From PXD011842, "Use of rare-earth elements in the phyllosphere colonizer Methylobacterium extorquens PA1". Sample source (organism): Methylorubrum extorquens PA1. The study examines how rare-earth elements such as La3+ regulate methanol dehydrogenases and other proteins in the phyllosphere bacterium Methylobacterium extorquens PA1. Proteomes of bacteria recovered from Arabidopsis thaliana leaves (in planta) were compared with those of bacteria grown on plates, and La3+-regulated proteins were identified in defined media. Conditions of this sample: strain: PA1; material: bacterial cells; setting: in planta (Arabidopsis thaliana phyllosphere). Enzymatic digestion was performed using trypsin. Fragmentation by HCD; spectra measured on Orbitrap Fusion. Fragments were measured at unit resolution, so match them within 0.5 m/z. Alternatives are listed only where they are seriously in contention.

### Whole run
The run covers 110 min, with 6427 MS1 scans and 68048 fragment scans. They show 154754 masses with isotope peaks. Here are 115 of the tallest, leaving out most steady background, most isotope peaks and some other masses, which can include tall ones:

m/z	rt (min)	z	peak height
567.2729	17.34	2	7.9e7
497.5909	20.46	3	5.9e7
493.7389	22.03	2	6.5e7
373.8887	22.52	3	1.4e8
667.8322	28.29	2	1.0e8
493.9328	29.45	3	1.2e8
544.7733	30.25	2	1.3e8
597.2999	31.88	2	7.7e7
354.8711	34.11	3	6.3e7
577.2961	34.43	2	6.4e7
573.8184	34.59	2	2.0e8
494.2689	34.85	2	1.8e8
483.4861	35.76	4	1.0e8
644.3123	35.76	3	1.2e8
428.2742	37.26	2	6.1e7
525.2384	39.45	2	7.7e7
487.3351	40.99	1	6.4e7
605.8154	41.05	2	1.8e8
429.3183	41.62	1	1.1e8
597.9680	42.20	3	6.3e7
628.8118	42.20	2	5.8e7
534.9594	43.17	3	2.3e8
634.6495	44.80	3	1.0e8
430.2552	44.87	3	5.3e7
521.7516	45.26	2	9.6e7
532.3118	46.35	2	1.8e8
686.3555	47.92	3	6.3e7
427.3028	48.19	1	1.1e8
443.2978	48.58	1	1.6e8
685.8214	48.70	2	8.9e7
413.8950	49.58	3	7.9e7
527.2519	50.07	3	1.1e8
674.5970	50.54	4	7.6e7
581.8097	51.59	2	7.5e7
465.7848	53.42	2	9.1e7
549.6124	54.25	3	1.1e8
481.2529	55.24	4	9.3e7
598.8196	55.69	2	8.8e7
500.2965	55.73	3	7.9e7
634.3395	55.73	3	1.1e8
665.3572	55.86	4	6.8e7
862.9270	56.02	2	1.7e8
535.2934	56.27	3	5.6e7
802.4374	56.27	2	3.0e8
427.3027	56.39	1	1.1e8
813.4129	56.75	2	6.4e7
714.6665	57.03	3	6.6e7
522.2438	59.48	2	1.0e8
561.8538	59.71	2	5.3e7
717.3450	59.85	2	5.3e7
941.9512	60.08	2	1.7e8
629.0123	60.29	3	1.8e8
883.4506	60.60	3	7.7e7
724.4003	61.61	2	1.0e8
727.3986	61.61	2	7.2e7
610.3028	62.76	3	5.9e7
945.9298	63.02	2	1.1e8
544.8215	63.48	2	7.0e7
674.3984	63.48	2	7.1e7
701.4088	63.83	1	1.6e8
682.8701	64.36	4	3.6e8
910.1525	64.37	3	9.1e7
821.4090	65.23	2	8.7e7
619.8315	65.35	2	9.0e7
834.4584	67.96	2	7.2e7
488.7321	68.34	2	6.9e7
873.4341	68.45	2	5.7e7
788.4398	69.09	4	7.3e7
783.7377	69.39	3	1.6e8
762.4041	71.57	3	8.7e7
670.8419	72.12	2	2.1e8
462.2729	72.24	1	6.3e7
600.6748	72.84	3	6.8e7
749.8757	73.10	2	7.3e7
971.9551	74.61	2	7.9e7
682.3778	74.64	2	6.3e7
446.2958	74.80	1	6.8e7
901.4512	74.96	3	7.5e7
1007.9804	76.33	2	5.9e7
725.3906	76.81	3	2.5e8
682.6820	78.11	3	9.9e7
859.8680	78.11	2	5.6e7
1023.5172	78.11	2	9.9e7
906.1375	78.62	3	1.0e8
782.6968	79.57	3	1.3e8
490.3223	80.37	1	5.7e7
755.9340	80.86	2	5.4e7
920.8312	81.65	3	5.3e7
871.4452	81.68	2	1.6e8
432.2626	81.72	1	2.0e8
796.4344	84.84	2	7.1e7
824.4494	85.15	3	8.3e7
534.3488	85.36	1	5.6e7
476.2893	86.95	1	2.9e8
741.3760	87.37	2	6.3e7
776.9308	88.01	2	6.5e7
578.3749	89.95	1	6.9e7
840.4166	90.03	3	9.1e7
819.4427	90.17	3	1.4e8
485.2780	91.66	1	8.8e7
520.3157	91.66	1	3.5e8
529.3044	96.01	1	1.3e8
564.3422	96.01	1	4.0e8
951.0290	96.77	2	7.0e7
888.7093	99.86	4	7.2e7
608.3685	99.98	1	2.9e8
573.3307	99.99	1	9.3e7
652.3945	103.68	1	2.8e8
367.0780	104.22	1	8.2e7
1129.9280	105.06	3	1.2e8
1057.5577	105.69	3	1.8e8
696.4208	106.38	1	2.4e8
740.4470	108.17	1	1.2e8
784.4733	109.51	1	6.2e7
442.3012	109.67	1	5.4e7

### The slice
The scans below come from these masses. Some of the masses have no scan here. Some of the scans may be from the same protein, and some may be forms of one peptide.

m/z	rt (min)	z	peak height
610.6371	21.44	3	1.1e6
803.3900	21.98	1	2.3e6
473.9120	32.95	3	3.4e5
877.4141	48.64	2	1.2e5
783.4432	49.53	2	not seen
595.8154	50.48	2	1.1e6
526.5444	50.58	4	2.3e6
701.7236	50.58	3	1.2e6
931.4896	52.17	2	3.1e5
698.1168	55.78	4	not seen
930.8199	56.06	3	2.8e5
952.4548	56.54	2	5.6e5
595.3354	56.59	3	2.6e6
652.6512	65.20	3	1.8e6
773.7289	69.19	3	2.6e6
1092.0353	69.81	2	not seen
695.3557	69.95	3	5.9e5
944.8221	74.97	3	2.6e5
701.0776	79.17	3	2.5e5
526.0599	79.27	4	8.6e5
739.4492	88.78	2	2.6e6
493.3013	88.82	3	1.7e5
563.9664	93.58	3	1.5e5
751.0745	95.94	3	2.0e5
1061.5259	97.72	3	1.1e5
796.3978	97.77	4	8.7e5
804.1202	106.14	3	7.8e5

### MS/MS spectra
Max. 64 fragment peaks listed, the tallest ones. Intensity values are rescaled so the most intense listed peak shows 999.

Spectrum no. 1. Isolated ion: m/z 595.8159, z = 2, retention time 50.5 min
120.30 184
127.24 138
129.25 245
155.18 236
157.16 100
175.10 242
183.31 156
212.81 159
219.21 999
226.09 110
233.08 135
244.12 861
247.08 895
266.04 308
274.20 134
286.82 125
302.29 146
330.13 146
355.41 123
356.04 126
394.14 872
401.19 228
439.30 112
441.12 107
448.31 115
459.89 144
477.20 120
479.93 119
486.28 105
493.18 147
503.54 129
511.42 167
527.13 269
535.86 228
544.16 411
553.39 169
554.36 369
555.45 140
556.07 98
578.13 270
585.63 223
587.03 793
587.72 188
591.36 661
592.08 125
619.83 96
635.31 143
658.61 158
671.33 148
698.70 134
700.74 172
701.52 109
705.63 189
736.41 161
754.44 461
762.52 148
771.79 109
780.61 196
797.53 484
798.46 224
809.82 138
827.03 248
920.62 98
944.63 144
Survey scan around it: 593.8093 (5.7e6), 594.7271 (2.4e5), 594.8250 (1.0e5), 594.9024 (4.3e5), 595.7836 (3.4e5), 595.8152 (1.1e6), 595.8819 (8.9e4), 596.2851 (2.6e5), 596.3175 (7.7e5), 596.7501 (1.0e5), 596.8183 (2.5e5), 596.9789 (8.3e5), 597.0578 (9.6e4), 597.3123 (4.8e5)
Explained peaks: no assignments
Best hit: not identified

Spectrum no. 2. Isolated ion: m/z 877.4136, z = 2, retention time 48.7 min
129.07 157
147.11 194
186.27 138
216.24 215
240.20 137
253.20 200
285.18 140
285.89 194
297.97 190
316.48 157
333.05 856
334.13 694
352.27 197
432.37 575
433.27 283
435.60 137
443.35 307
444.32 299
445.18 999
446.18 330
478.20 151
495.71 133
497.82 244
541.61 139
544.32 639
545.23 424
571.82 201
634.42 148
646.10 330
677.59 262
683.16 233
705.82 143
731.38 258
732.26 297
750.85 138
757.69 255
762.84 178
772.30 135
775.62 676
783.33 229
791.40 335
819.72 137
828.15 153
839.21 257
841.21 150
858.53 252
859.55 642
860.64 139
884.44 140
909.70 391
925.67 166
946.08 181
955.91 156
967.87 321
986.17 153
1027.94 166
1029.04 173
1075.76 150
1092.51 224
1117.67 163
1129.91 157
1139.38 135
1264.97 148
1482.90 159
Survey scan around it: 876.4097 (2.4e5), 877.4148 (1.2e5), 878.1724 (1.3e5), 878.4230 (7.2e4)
Explained peaks: no assignments
Best hit: no confident match

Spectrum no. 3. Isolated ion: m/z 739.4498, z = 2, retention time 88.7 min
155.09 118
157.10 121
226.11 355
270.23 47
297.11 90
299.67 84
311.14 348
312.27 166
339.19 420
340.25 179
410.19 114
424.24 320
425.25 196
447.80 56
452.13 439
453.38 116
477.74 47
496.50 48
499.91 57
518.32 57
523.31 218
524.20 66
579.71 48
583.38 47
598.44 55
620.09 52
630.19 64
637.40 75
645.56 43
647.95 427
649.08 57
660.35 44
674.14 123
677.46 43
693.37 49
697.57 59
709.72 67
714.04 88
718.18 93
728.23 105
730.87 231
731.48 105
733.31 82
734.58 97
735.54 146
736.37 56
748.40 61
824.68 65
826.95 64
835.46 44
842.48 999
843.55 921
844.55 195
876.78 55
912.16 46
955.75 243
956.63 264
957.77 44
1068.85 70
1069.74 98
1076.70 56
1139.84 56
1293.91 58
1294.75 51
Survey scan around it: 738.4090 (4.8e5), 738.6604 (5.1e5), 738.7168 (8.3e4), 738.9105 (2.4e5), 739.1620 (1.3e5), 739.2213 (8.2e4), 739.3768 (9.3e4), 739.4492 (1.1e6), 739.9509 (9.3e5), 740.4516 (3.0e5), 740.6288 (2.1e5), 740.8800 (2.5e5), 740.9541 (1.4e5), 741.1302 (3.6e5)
Explained peaks: 157.10 [a2 or y1-H2O]; 311.14 [a4]; 339.19 [b4]; 410.19 [b5]; 523.31 [b6]; 524.20 [b6 isotope]; 598.44 [y6]; 733.31 [b8]; 842.48 [y8]; 955.75 [y9]; 1293.91 [y13]; 1294.75 [y13 isotope]
Best hit: AIPGAILPFPGGIVR, 99%

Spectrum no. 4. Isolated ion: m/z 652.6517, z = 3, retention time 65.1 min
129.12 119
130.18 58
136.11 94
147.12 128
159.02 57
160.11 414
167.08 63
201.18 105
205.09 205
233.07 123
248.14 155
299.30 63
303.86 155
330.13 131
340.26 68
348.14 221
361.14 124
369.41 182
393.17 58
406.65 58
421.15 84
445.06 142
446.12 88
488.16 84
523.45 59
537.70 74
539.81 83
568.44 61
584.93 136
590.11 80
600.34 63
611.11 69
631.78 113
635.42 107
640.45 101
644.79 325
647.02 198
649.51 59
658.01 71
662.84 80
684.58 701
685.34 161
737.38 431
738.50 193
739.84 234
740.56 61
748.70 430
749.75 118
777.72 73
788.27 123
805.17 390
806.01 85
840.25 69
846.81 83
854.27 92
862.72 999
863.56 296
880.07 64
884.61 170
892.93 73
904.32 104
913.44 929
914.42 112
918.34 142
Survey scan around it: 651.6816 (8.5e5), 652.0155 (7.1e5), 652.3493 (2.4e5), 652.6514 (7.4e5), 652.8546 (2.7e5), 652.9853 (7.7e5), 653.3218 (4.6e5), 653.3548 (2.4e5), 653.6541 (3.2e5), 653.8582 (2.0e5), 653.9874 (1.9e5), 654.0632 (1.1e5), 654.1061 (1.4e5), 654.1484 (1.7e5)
Explained peaks: 129.12 [y1-H2O]; 136.11 [imm. Y]; 147.12 [y1]; 205.09 [a2]; 233.07 [b2]; 248.14 [y2]; 330.13 [b3-H2O]; 348.14 [b3]; 361.14 [y3]; 647.02 [p-H2O+++]; 684.58 [y12++]; 748.70 [y13++]; 805.17 [y14++]; 862.72 [y15++]; 913.44 [y16++]
Best hit: MTDLQAEYDRVSGELTK, 99%

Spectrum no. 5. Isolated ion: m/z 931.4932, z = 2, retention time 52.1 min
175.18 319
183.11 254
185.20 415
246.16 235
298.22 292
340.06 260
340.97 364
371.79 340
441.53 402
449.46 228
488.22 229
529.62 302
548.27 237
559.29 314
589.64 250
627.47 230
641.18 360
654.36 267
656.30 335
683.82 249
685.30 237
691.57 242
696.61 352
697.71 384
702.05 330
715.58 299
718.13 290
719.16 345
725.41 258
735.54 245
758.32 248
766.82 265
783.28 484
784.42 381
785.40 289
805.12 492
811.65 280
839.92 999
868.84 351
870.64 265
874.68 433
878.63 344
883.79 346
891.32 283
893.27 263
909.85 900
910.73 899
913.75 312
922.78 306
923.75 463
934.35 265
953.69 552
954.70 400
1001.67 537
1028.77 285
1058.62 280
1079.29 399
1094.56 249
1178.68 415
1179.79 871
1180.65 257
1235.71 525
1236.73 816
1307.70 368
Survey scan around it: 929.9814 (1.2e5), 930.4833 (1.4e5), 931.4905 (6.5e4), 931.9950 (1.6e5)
Explained peaks: 175.18 [y1]; 185.20 [b2]; 246.16 [y2]; 298.22 [b3]; 488.22 [y4]; 559.29 [y5]; 627.47 [b6]; 696.61 [y6]; 783.28 [y7 or y15++]; 922.78 [p-H2O++]; 953.69 [y9]; 954.70 [y9 isotope]; 1178.68 [y11]; 1235.71 [y12]
Best hit: ALLEEAGPQGLSHAEIAR, 99%

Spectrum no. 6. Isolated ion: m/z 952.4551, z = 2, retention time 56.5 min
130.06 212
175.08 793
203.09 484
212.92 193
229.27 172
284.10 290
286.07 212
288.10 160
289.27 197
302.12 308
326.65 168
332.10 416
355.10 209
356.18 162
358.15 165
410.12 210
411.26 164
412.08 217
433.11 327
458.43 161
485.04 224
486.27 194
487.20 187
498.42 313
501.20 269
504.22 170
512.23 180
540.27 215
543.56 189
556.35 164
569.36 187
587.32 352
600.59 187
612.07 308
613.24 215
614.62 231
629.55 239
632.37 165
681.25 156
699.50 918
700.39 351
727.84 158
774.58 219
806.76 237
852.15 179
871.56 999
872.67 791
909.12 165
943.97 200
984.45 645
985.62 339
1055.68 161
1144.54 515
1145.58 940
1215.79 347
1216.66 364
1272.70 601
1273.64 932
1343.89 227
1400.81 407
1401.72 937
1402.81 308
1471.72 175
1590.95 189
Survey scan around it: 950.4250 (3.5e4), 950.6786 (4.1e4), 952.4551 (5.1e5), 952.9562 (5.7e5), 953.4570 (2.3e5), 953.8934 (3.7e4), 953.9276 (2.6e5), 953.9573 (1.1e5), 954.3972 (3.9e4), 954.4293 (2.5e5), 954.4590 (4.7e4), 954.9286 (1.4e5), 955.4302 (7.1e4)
Explained peaks: 175.08 [y1 or a2]; 203.09 [b2]; 288.10 [y2]; 332.10 [b3]; 433.11 [b4]; 498.42 [y4]; 504.22 [b5]; 632.37 [b7]; 699.50 [y7]; 700.39 [y7 isotope]; 871.56 [y9]; 984.45 [y10]; 985.62 [y10 isotope]; 1144.54 [y11]; 1215.79 [y12]; 1272.70 [y13]; 1343.89 [y14]; 1400.81 [y15]; 1471.72 [y16]
Best hit: MAETAGAGAC[+57.0215]LGDSGGPILR, 99%

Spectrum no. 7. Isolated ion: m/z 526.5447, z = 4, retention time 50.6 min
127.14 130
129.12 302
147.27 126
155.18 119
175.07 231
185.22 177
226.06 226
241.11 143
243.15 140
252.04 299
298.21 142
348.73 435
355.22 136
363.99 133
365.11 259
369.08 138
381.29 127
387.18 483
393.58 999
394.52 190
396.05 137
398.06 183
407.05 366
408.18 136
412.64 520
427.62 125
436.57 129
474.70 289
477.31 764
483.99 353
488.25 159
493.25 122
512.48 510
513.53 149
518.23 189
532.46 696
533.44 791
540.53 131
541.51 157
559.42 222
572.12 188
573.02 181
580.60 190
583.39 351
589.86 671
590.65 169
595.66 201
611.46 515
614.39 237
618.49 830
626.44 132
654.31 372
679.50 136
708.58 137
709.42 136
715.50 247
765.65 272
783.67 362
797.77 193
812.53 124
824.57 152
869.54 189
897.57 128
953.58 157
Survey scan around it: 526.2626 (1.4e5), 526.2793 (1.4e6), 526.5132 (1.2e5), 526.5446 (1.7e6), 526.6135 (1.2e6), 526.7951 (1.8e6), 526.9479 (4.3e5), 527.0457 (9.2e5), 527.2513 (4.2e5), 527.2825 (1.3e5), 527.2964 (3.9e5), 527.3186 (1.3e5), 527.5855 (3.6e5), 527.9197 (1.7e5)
Compared with scan 5, this peptide measures about 241.18 Da heavier. Shared peaks include scan 5's y1, y4, y5 and y9.
Explained peaks: 175.07 [y1]; 348.73 [y6++]; 393.58 [y11+++]; 412.64 [y12+++]; 436.57 [y13+++]; 477.31 [y9++]; 488.25 [y4]; 541.51 [y10++]; 559.42 [y5]; 589.86 [y11++]; 618.49 [y12++]; 654.31 [y13++]; 953.58 [y9]
Best hit: LKALLEEAGPQGLSHAEIAR, 98%

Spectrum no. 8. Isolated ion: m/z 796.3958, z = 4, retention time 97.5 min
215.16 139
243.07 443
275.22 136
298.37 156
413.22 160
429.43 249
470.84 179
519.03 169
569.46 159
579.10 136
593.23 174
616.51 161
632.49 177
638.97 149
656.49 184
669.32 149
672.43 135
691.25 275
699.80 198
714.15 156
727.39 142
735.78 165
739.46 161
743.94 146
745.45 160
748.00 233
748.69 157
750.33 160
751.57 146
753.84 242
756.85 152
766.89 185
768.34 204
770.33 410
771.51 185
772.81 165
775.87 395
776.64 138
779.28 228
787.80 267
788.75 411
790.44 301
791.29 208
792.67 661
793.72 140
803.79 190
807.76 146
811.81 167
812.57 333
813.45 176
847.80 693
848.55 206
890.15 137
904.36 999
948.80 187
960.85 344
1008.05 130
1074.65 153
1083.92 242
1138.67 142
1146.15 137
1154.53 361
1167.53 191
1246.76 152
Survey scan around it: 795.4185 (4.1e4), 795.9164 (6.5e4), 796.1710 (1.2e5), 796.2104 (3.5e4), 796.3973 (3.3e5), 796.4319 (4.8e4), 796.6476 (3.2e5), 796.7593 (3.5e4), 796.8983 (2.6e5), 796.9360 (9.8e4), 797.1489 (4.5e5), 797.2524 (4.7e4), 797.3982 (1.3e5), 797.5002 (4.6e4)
Explained peaks: 215.16 [a2]; 243.07 [b2]; 413.22 [b4-H2O]; 727.39 [b7-H2O]; 745.45 [b7 or b14++]; 748.00 [y13++]; 775.87 [y21+++]; 811.81 [y14++]; 847.80 [y15++]; 904.36 [y16++]; 960.85 [y17++]; 1167.53 [y10]
Best hit: IESTQGEIC[+57.0215]SGTLIAQDIVLTAAHC[+57.0215]VMHK, 90%

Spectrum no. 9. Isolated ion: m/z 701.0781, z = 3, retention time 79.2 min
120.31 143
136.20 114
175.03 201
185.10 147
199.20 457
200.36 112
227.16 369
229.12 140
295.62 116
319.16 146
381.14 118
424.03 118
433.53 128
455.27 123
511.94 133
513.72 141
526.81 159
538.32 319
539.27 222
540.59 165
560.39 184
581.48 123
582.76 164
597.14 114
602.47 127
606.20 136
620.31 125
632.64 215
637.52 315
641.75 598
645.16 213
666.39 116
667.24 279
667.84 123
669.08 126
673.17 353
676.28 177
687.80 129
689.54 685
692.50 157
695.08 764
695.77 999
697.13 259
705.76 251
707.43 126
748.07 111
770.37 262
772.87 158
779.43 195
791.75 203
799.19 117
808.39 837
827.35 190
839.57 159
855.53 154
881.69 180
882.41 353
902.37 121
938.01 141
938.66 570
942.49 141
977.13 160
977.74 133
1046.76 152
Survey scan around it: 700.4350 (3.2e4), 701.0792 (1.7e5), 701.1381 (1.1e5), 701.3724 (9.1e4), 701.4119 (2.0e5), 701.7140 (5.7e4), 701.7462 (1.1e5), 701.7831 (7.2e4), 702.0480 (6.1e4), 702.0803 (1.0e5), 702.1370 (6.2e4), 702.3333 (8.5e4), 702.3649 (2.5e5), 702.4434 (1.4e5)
Explained peaks: 175.03 [y1]; 199.20 [a2]; 227.16 [b2]; 641.75 [y11++]; 695.08 [p-H2O+++]; 779.43 [y13++]; 808.39 [y14++]; 881.69 [y15++]; 938.01 [y16++]
Best hit: ILLFGFEPNGLKDQLLKR, 90%

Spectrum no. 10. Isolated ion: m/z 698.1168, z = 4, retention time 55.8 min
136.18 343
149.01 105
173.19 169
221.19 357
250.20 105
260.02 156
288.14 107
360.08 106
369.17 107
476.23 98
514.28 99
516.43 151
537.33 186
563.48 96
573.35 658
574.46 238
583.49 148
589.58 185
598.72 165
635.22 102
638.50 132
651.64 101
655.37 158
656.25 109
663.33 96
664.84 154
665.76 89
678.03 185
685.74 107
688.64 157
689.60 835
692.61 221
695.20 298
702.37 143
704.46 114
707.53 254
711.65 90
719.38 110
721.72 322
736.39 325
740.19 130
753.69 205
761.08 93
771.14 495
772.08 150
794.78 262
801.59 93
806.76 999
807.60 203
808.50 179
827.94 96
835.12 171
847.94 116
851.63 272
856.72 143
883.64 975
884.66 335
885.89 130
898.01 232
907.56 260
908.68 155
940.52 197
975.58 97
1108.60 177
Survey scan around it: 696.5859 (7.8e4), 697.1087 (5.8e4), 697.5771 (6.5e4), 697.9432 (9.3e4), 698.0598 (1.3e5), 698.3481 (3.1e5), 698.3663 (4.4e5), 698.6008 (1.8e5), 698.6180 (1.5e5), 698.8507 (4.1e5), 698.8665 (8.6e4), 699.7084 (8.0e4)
Explained peaks: 136.18 [imm. Y]; 516.43 [y5]; 573.35 [y6]; 574.46 [y6 isotope]; 664.84 [b14++]; 719.38 [y7-NH3]; 721.72 [b15++]; 736.39 [y7]; 771.14 [b16++]; 806.76 [b17++]; 907.56 [y9]; 908.68 [y9 isotope]
Best hit: AALHAATEIGAQHGLVAVTAGNYGGNLGR, 90%

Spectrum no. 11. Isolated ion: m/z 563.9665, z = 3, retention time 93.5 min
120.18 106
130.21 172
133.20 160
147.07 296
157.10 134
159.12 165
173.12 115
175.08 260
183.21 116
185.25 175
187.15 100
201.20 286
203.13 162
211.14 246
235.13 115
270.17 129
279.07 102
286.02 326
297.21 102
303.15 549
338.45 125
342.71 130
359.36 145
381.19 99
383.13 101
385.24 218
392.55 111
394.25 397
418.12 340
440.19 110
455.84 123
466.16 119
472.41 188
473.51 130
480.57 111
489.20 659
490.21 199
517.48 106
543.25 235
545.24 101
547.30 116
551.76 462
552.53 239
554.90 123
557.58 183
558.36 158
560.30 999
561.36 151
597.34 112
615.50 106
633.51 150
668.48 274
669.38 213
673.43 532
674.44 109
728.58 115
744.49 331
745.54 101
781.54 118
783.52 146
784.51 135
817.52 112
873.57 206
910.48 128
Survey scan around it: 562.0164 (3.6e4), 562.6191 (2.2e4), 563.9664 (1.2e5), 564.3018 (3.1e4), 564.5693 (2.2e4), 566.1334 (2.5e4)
Explained peaks: 157.10 [y1-H2O]; 175.08 [y1]; 203.13 [b2]; 303.15 [y3]; 385.24 [b4-H2O]; 418.12 [y4]; 489.20 [y5]; 490.21 [y5 isotope]; 543.25 [y6-NH3]; 560.30 [y6]; 561.36 [y6 isotope]; 633.51 [b6]; 673.43 [y7]; 674.44 [y7 isotope]; 744.49 [y8 or y15++]; 817.52 [b8]; 873.57 [y9]
Best hit: TTTVVMLAEALAADGAR, 99%

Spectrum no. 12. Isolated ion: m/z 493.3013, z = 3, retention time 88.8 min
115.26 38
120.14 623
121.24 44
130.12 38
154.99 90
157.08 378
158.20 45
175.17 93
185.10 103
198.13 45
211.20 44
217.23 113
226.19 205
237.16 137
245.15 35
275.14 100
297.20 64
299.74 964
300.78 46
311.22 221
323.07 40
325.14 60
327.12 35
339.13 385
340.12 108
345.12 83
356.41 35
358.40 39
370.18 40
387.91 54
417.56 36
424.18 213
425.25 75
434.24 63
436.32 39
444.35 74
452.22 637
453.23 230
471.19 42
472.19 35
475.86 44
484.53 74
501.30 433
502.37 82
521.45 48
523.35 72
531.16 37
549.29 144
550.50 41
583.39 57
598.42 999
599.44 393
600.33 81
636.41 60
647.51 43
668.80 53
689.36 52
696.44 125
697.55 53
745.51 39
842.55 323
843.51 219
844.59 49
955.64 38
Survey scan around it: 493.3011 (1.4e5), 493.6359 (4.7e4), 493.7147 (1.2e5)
The same neutral mass as scan 3, in a different charge state and at about the same time. Recurring here: that scan's b4, b6, y6, y8 and y9.
Explained peaks: 120.14 [imm. F]; 157.08 [y1-H2O or a2]; 175.17 [y1]; 185.10 [b2]; 299.74 [y6++]; 311.22 [a4]; 339.13 [b4]; 444.35 [y4]; 501.30 [y5]; 502.37 [y5 isotope]; 523.35 [b6]; 598.42 [y6]; 599.44 [y6 isotope]; 636.41 [b7]; 647.51 [y13++]; 745.51 [y7]; 842.55 [y8]; 843.51 [y8 isotope]; 955.64 [y9]
Best hit: AIPGAILPFPGGIVR, 95%

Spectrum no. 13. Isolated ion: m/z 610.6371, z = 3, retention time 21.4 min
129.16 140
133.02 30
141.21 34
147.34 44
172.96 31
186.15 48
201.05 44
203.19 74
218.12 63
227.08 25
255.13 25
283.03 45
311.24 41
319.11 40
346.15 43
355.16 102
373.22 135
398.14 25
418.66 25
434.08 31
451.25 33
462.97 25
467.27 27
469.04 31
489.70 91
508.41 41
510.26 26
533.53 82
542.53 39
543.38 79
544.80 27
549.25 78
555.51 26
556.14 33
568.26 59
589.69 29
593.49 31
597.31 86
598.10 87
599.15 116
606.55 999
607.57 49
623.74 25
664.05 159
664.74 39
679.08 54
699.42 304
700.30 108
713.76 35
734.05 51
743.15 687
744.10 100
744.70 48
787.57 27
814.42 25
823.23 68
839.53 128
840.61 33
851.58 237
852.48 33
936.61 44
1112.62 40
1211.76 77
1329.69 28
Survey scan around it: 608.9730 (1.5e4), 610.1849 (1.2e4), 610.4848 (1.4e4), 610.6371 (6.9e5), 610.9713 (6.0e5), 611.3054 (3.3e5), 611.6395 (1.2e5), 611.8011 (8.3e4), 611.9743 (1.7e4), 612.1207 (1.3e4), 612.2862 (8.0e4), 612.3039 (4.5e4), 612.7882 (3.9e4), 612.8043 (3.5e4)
Explained peaks: no assignments
Best hit: unassigned

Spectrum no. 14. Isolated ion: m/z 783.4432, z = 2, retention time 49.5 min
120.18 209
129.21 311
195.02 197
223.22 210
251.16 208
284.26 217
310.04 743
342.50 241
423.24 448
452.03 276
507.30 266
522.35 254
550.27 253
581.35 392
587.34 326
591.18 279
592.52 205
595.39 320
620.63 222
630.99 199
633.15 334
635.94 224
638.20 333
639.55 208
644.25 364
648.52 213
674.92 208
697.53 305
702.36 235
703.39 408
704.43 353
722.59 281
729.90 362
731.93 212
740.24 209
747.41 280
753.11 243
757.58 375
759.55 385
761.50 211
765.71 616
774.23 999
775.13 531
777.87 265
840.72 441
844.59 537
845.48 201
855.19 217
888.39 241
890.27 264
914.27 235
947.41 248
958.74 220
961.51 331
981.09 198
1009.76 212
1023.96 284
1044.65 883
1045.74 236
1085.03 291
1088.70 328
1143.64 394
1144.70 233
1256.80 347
Explained peaks: 310.04 [b3]; 423.24 [b4]; 522.35 [b5]; 581.35 [a6]; 587.34 [y5]; 591.18 [b6-H2O]; 639.55 [b13++]; 697.53 [y13++]; 722.59 [b7]; 761.50 [b8-H2O]; 774.23 [p-H2O++]; 844.59 [y8]; 845.48 [y8 isotope]; 961.51 [b10-H2O]; 1044.65 [y10]; 1045.74 [y10 isotope]; 1143.64 [y11]; 1144.70 [y11 isotope]; 1256.80 [y12]
Best hit: TAHLVSIGSLQVANR, 99%

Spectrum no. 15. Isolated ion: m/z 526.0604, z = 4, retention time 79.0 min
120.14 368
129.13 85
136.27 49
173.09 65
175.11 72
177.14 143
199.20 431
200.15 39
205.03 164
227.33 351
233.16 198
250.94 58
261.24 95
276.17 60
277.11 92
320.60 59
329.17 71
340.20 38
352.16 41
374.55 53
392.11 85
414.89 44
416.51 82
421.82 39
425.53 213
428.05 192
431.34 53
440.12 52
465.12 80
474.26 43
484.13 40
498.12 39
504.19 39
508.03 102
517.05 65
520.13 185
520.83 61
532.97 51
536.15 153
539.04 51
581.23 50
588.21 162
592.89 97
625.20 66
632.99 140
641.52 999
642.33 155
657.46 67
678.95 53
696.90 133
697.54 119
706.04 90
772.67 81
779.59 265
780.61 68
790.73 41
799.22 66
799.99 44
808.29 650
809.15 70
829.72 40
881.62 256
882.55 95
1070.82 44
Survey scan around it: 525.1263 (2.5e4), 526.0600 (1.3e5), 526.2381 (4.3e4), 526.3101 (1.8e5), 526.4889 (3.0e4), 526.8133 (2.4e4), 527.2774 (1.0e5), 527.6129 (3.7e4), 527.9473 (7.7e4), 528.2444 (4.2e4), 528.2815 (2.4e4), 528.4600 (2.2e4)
Same neutral mass as scan 9, in a different charge state and at about the same time. Recurring here: that scan's b2, y1, y11++, y13++, y14++ and y15++.
Explained peaks: 120.14 [imm. F]; 175.11 [y1]; 199.20 [a2]; 227.33 [b2]; 329.17 [y5++]; 340.20 [b3]; 416.51 [y3]; 428.05 [y11+++]; 520.13 [y13+++]; 536.15 [y9++ or b10-H2O++]; 588.21 [y15+++]; 592.89 [y10++]; 641.52 [y11++]; 657.46 [y5]; 696.90 [y12-H2O++]; 706.04 [y12++]; 772.67 [y6]; 779.59 [y13++]; 808.29 [y14++]; 881.62 [y15++]; 1070.82 [y9]
Best hit: ILLFGFEPNGLKDQLLKR, 99%

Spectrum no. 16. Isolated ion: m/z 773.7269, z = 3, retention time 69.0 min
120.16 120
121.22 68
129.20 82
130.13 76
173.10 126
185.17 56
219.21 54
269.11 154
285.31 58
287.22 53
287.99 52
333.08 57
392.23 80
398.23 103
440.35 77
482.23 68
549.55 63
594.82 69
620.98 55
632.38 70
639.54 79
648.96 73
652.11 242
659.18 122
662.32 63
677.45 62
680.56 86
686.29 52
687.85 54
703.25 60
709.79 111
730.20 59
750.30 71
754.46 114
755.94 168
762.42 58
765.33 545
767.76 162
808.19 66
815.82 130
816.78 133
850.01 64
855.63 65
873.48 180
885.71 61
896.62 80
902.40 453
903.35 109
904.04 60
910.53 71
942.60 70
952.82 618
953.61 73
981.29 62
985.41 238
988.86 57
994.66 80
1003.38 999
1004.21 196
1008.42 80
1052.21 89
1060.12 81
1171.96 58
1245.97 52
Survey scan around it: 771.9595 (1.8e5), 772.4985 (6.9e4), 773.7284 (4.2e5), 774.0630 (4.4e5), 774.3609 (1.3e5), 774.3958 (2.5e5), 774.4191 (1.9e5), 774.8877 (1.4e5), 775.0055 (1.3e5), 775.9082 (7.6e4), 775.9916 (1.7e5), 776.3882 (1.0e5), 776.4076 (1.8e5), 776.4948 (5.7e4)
Explained peaks: 120.16 [imm. F]; 398.23 [b5-H2O]; 620.98 [b14-H2O++]; 652.11 [y12++]; 703.25 [b15++]; 709.79 [y13++]; 767.76 [p-H2O+++]; 815.82 [y15++]; 873.48 [y16++ or b19++]; 902.40 [b10]; 903.35 [b10 isotope]; 952.82 [y18++]; 1003.38 [y19++]
Best hit: GGSITTGDNVDIAGFGVLAENRR, 90%

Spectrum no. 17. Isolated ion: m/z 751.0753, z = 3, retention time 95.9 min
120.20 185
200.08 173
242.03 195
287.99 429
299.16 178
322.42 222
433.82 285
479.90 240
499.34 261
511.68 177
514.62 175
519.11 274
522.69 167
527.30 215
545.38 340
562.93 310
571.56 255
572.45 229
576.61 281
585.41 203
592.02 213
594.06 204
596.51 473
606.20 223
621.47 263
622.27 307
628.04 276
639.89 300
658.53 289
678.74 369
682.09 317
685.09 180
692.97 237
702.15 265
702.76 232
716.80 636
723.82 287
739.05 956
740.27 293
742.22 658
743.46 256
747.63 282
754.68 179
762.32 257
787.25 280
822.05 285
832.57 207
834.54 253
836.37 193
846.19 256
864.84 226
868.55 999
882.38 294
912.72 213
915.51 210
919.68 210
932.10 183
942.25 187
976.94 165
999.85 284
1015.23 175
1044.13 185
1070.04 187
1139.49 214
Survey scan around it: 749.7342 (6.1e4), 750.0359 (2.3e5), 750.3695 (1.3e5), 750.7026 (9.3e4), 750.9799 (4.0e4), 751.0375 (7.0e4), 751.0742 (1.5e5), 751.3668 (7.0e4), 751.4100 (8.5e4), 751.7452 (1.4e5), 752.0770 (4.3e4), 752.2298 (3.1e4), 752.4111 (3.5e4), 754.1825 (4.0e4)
Explained peaks: 120.20 [imm. F]; 527.30 [y5-H2O]; 545.38 [y5]; 571.56 [b11++]; 628.04 [b12++]; 658.53 [y6]; 682.09 [y13-H2O++]; 868.55 [y8]; 882.38 [b17++]
Best hit: TLGFHDLSAAQIEPLLGALER, 90%

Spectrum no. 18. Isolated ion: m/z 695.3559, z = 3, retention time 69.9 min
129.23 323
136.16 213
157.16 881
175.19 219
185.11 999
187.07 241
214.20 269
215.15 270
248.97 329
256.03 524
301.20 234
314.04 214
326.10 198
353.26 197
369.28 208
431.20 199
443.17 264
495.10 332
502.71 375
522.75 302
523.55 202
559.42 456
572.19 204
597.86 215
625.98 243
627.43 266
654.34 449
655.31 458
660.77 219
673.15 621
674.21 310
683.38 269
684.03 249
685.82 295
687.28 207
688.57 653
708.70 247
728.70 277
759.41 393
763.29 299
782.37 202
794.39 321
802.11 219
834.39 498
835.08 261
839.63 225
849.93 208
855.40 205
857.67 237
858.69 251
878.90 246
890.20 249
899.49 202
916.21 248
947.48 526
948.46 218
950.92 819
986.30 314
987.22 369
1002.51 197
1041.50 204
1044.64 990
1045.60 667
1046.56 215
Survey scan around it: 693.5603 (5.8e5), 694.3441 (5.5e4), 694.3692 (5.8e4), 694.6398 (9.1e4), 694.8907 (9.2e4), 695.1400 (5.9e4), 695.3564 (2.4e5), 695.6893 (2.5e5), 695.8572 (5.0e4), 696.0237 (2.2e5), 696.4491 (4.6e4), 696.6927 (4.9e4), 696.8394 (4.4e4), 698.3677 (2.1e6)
Explained peaks: 136.16 [imm. Y]; 157.16 [a2 or y1-H2O]; 175.19 [y1]; 185.11 [b2]; 256.03 [b3]; 369.28 [b4]; 522.75 [y10++]; 559.42 [y5]; 597.86 [b11++]; 673.15 [y12++]; 688.57 [y6]; 759.41 [y7]; 763.29 [b14++]; 858.69 [y15++]; 947.48 [y9]; 948.46 [y9 isotope]; 950.92 [y17++]; 986.30 [y18++]; 1044.64 [y10]; 1045.60 [y10 isotope]
Best hit: LAALELEHYPGMAEAEIAR, 99%

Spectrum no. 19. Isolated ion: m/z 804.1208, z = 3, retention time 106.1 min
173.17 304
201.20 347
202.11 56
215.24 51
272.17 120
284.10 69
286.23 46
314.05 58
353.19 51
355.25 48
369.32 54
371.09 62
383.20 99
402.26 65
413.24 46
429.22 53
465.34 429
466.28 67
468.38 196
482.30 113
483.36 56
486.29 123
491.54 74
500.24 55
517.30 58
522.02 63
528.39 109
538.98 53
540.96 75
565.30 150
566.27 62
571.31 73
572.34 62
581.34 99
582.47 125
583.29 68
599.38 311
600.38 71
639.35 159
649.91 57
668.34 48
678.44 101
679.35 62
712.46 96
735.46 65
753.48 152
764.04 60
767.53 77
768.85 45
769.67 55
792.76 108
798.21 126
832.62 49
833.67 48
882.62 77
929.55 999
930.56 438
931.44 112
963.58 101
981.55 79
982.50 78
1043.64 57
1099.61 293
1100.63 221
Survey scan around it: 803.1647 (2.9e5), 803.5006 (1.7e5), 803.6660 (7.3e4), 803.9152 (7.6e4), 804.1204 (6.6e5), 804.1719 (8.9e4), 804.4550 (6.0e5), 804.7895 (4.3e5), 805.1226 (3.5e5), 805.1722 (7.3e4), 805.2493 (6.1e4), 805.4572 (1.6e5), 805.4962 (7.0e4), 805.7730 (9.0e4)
Explained peaks: no assignments
Best hit: not identified

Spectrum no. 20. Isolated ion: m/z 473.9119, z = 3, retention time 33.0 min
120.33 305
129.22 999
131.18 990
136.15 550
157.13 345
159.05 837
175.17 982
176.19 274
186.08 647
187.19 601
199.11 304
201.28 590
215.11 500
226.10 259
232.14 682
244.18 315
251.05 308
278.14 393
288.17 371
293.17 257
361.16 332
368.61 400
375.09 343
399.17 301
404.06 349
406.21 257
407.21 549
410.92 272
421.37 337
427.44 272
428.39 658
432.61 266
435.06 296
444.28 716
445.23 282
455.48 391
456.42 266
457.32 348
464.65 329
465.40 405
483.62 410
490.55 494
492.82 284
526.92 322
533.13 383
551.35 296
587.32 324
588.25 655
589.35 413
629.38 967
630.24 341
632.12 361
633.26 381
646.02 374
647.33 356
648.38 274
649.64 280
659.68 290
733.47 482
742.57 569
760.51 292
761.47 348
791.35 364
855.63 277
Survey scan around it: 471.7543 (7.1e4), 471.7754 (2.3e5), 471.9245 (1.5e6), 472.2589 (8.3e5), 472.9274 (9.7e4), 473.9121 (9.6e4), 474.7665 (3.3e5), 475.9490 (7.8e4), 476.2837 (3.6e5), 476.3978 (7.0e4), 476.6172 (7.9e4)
Explained peaks: 131.18 [a2]; 136.15 [imm. Y]; 157.13 [y1-H2O]; 159.05 [b2]; 175.17 [y1]; 232.14 [y2]; 428.39 [y8++]; 444.28 [y4]; 445.23 [y4 isotope]; 492.82 [y9++]; 629.38 [y6]; 630.24 [y6 isotope]; 791.35 [b7]; 855.63 [y8]
Best hit: SANYEIIGKPDGR, 99%

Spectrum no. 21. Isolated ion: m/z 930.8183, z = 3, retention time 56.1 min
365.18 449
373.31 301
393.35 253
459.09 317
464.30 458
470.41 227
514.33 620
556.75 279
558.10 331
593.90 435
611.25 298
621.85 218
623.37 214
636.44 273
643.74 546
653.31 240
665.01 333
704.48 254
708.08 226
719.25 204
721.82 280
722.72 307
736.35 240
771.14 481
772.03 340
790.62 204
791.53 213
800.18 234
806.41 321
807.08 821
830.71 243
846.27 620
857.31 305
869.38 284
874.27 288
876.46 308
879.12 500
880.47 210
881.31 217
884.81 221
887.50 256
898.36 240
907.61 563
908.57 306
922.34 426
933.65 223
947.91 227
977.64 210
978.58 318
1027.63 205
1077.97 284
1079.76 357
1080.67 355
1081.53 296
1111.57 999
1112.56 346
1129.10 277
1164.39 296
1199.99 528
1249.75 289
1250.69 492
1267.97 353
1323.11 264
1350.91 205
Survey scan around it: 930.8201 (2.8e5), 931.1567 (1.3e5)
Explained peaks: 393.35 [b4]; 464.30 [b5]; 636.44 [b7]; 665.01 [b14++]; 721.82 [b15++]; 736.35 [y7]; 771.14 [b16++]; 800.18 [y25+++]; 806.41 [b17++]; 907.61 [y9]; 908.57 [y9 isotope]; 978.58 [y10]; 1027.63 [b22++]; 1077.97 [y22++]; 1079.76 [y11]; 1249.75 [y13]; 1267.97 [y26++]; 1350.91 [y28-H2O++]
Best hit: AALHAATEIGAQHGLVAVTAGNYGGNLGR via the M+1 peak, 30%; or AALHAATEIGAQ[+0.9840]HGLVAVTAGNYGGNLGR, 30%; or AALHAATEIGAQHGLVAVTAGN[+0.9840]YGGNLGR, 15%

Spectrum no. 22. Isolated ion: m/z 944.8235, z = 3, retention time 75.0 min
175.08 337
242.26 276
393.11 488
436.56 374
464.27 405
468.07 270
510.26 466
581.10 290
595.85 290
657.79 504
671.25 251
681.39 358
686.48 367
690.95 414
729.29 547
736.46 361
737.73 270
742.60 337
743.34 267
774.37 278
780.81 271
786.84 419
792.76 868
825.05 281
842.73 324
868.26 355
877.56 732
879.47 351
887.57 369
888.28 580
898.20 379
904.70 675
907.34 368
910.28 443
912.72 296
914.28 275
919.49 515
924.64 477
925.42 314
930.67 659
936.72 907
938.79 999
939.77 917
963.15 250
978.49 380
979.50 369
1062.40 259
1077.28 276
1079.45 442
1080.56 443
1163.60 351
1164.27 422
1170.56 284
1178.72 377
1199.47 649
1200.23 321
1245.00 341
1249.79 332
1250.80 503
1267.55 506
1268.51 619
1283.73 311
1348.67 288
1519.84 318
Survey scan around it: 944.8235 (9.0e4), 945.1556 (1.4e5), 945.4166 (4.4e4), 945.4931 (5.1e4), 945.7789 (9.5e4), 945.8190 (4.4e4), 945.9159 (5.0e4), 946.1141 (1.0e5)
Explained peaks: no assignments
Best hit: no confident match

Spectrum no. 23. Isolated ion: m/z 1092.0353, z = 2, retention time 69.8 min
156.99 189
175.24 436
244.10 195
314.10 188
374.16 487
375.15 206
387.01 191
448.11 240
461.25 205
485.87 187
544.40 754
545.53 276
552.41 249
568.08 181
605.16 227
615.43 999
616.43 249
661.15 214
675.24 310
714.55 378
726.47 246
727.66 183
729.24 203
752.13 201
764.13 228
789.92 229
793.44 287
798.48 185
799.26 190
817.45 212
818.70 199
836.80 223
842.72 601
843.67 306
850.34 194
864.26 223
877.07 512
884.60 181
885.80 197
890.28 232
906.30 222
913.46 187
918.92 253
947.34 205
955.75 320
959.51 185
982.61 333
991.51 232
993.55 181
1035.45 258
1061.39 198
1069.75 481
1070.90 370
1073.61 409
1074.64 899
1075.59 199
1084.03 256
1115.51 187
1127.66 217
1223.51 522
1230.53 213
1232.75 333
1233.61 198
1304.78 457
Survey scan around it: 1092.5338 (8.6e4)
Explained peaks: 175.24 [y1]; 374.16 [y3]; 544.40 [y5]; 545.53 [y5 isotope]; 615.43 [y6]; 616.43 [y6 isotope]; 714.55 [y7]; 798.48 [y14++]; 842.72 [y8]; 843.67 [y8 isotope]; 955.75 [y9]; 1069.75 [y10]; 1070.90 [y10 isotope]; 1232.75 [y11]; 1233.61 [y11 isotope]
Best hit: LAQDC[+57.0215]YEAYNIQVAGLAQR, 99%

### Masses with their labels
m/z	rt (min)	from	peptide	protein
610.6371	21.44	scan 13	unlabelled	-
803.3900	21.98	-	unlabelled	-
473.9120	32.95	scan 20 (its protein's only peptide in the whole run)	SANYEIIGKPDGR	Chlorophyllide a reductase iron protein subunit X (A0AAX3WAK8) (rests on one peptide)
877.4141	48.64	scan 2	unlabelled	-
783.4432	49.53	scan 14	TAHLVSIGSLQVANR	Putative peptidase (A0A1P8QWQ3)
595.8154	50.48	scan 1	unlabelled	-
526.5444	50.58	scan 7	LKALLEEAGPQGLSHAEIAR	Uncharacterized protein (A0A2N9AJ76)
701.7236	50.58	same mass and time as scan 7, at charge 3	LKALLEEAGPQGLSHAEIAR	Uncharacterized protein (A0A2N9AJ76)
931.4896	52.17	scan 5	ALLEEAGPQGLSHAEIAR	Uncharacterized protein (A0A2N9AJ76)
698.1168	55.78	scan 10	AALHAATEIGAQHGLVAVTAGNYGGNLGR	ffsA
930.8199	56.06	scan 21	AALHAATEIGAQHGLVAVTAGNYGGNLGR via the M+1 peak (only a guess)	ffsA, if the peptide is right
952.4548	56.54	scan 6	MAETAGAGAC[+57.0215]LGDSGGPILR	Putative peptidase (A0A1P8QWQ3)
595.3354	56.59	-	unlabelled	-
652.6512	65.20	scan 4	MTDLQAEYDRVSGELTK	Uncharacterized protein (A0A2N9AJ76)
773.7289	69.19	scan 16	GGSITTGDNVDIAGFGVLAENRR	Putative peptidase (A0A1P8QWQ3)
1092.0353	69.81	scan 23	LAQDC[+57.0215]YEAYNIQVAGLAQR	nadE
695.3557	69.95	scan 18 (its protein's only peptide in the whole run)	LAALELEHYPGMAEAEIAR	moaE (rests on one peptide)
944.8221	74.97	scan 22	unlabelled	-
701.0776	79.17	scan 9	ILLFGFEPNGLKDQLLKR	ffsA
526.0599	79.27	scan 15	ILLFGFEPNGLKDQLLKR	ffsA
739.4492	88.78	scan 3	AIPGAILPFPGGIVR	ffsA
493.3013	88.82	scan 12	AIPGAILPFPGGIVR	ffsA
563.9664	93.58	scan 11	TTTVVMLAEALAADGAR	Cobyrinic acid a,c-diamide synthase (A0A2N9AI37)
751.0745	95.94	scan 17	TLGFHDLSAAQIEPLLGALER	Putative transcriptional regulator, TetR family (A0A2N9AJZ3)
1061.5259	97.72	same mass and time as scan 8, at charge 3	IESTQGEIC[+57.0215]SGTLIAQDIVLTAAHC[+57.0215]VMHK	Putative peptidase (A0A1P8QWQ3)
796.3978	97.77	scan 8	IESTQGEIC[+57.0215]SGTLIAQDIVLTAAHC[+57.0215]VMHK	Putative peptidase (A0A1P8QWQ3)
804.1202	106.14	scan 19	unlabelled	-

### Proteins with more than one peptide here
- Scans 3, 9, 10, 12 and 15: 3 peptides of Formylmethanofuran--tetrahydromethanopterin formyltransferase (ffsA, A0ABF7PFI7, Methylorubrum extorquens). These scans cover residues 77-94, 197-211 and 269-297 of its 311 residues. Scan 21 may belong here too.
- Scans 4, 5 and 7: 3 peptides of Uncharacterized protein (TK0001_0789, A0A2N9AJ76, Methylorubrum extorquens). These scans cover residues 18-34 and 91-110 of its 173 residues.
- Scans 6, 8, 14 and 16: 4 peptides of Putative peptidase (KEC54_08320, A0A1P8QWQ3, Methylorubrum extorquens). These scans cover residues 44-72, 134-156, 164-178 and 188-207 of its 282 residues.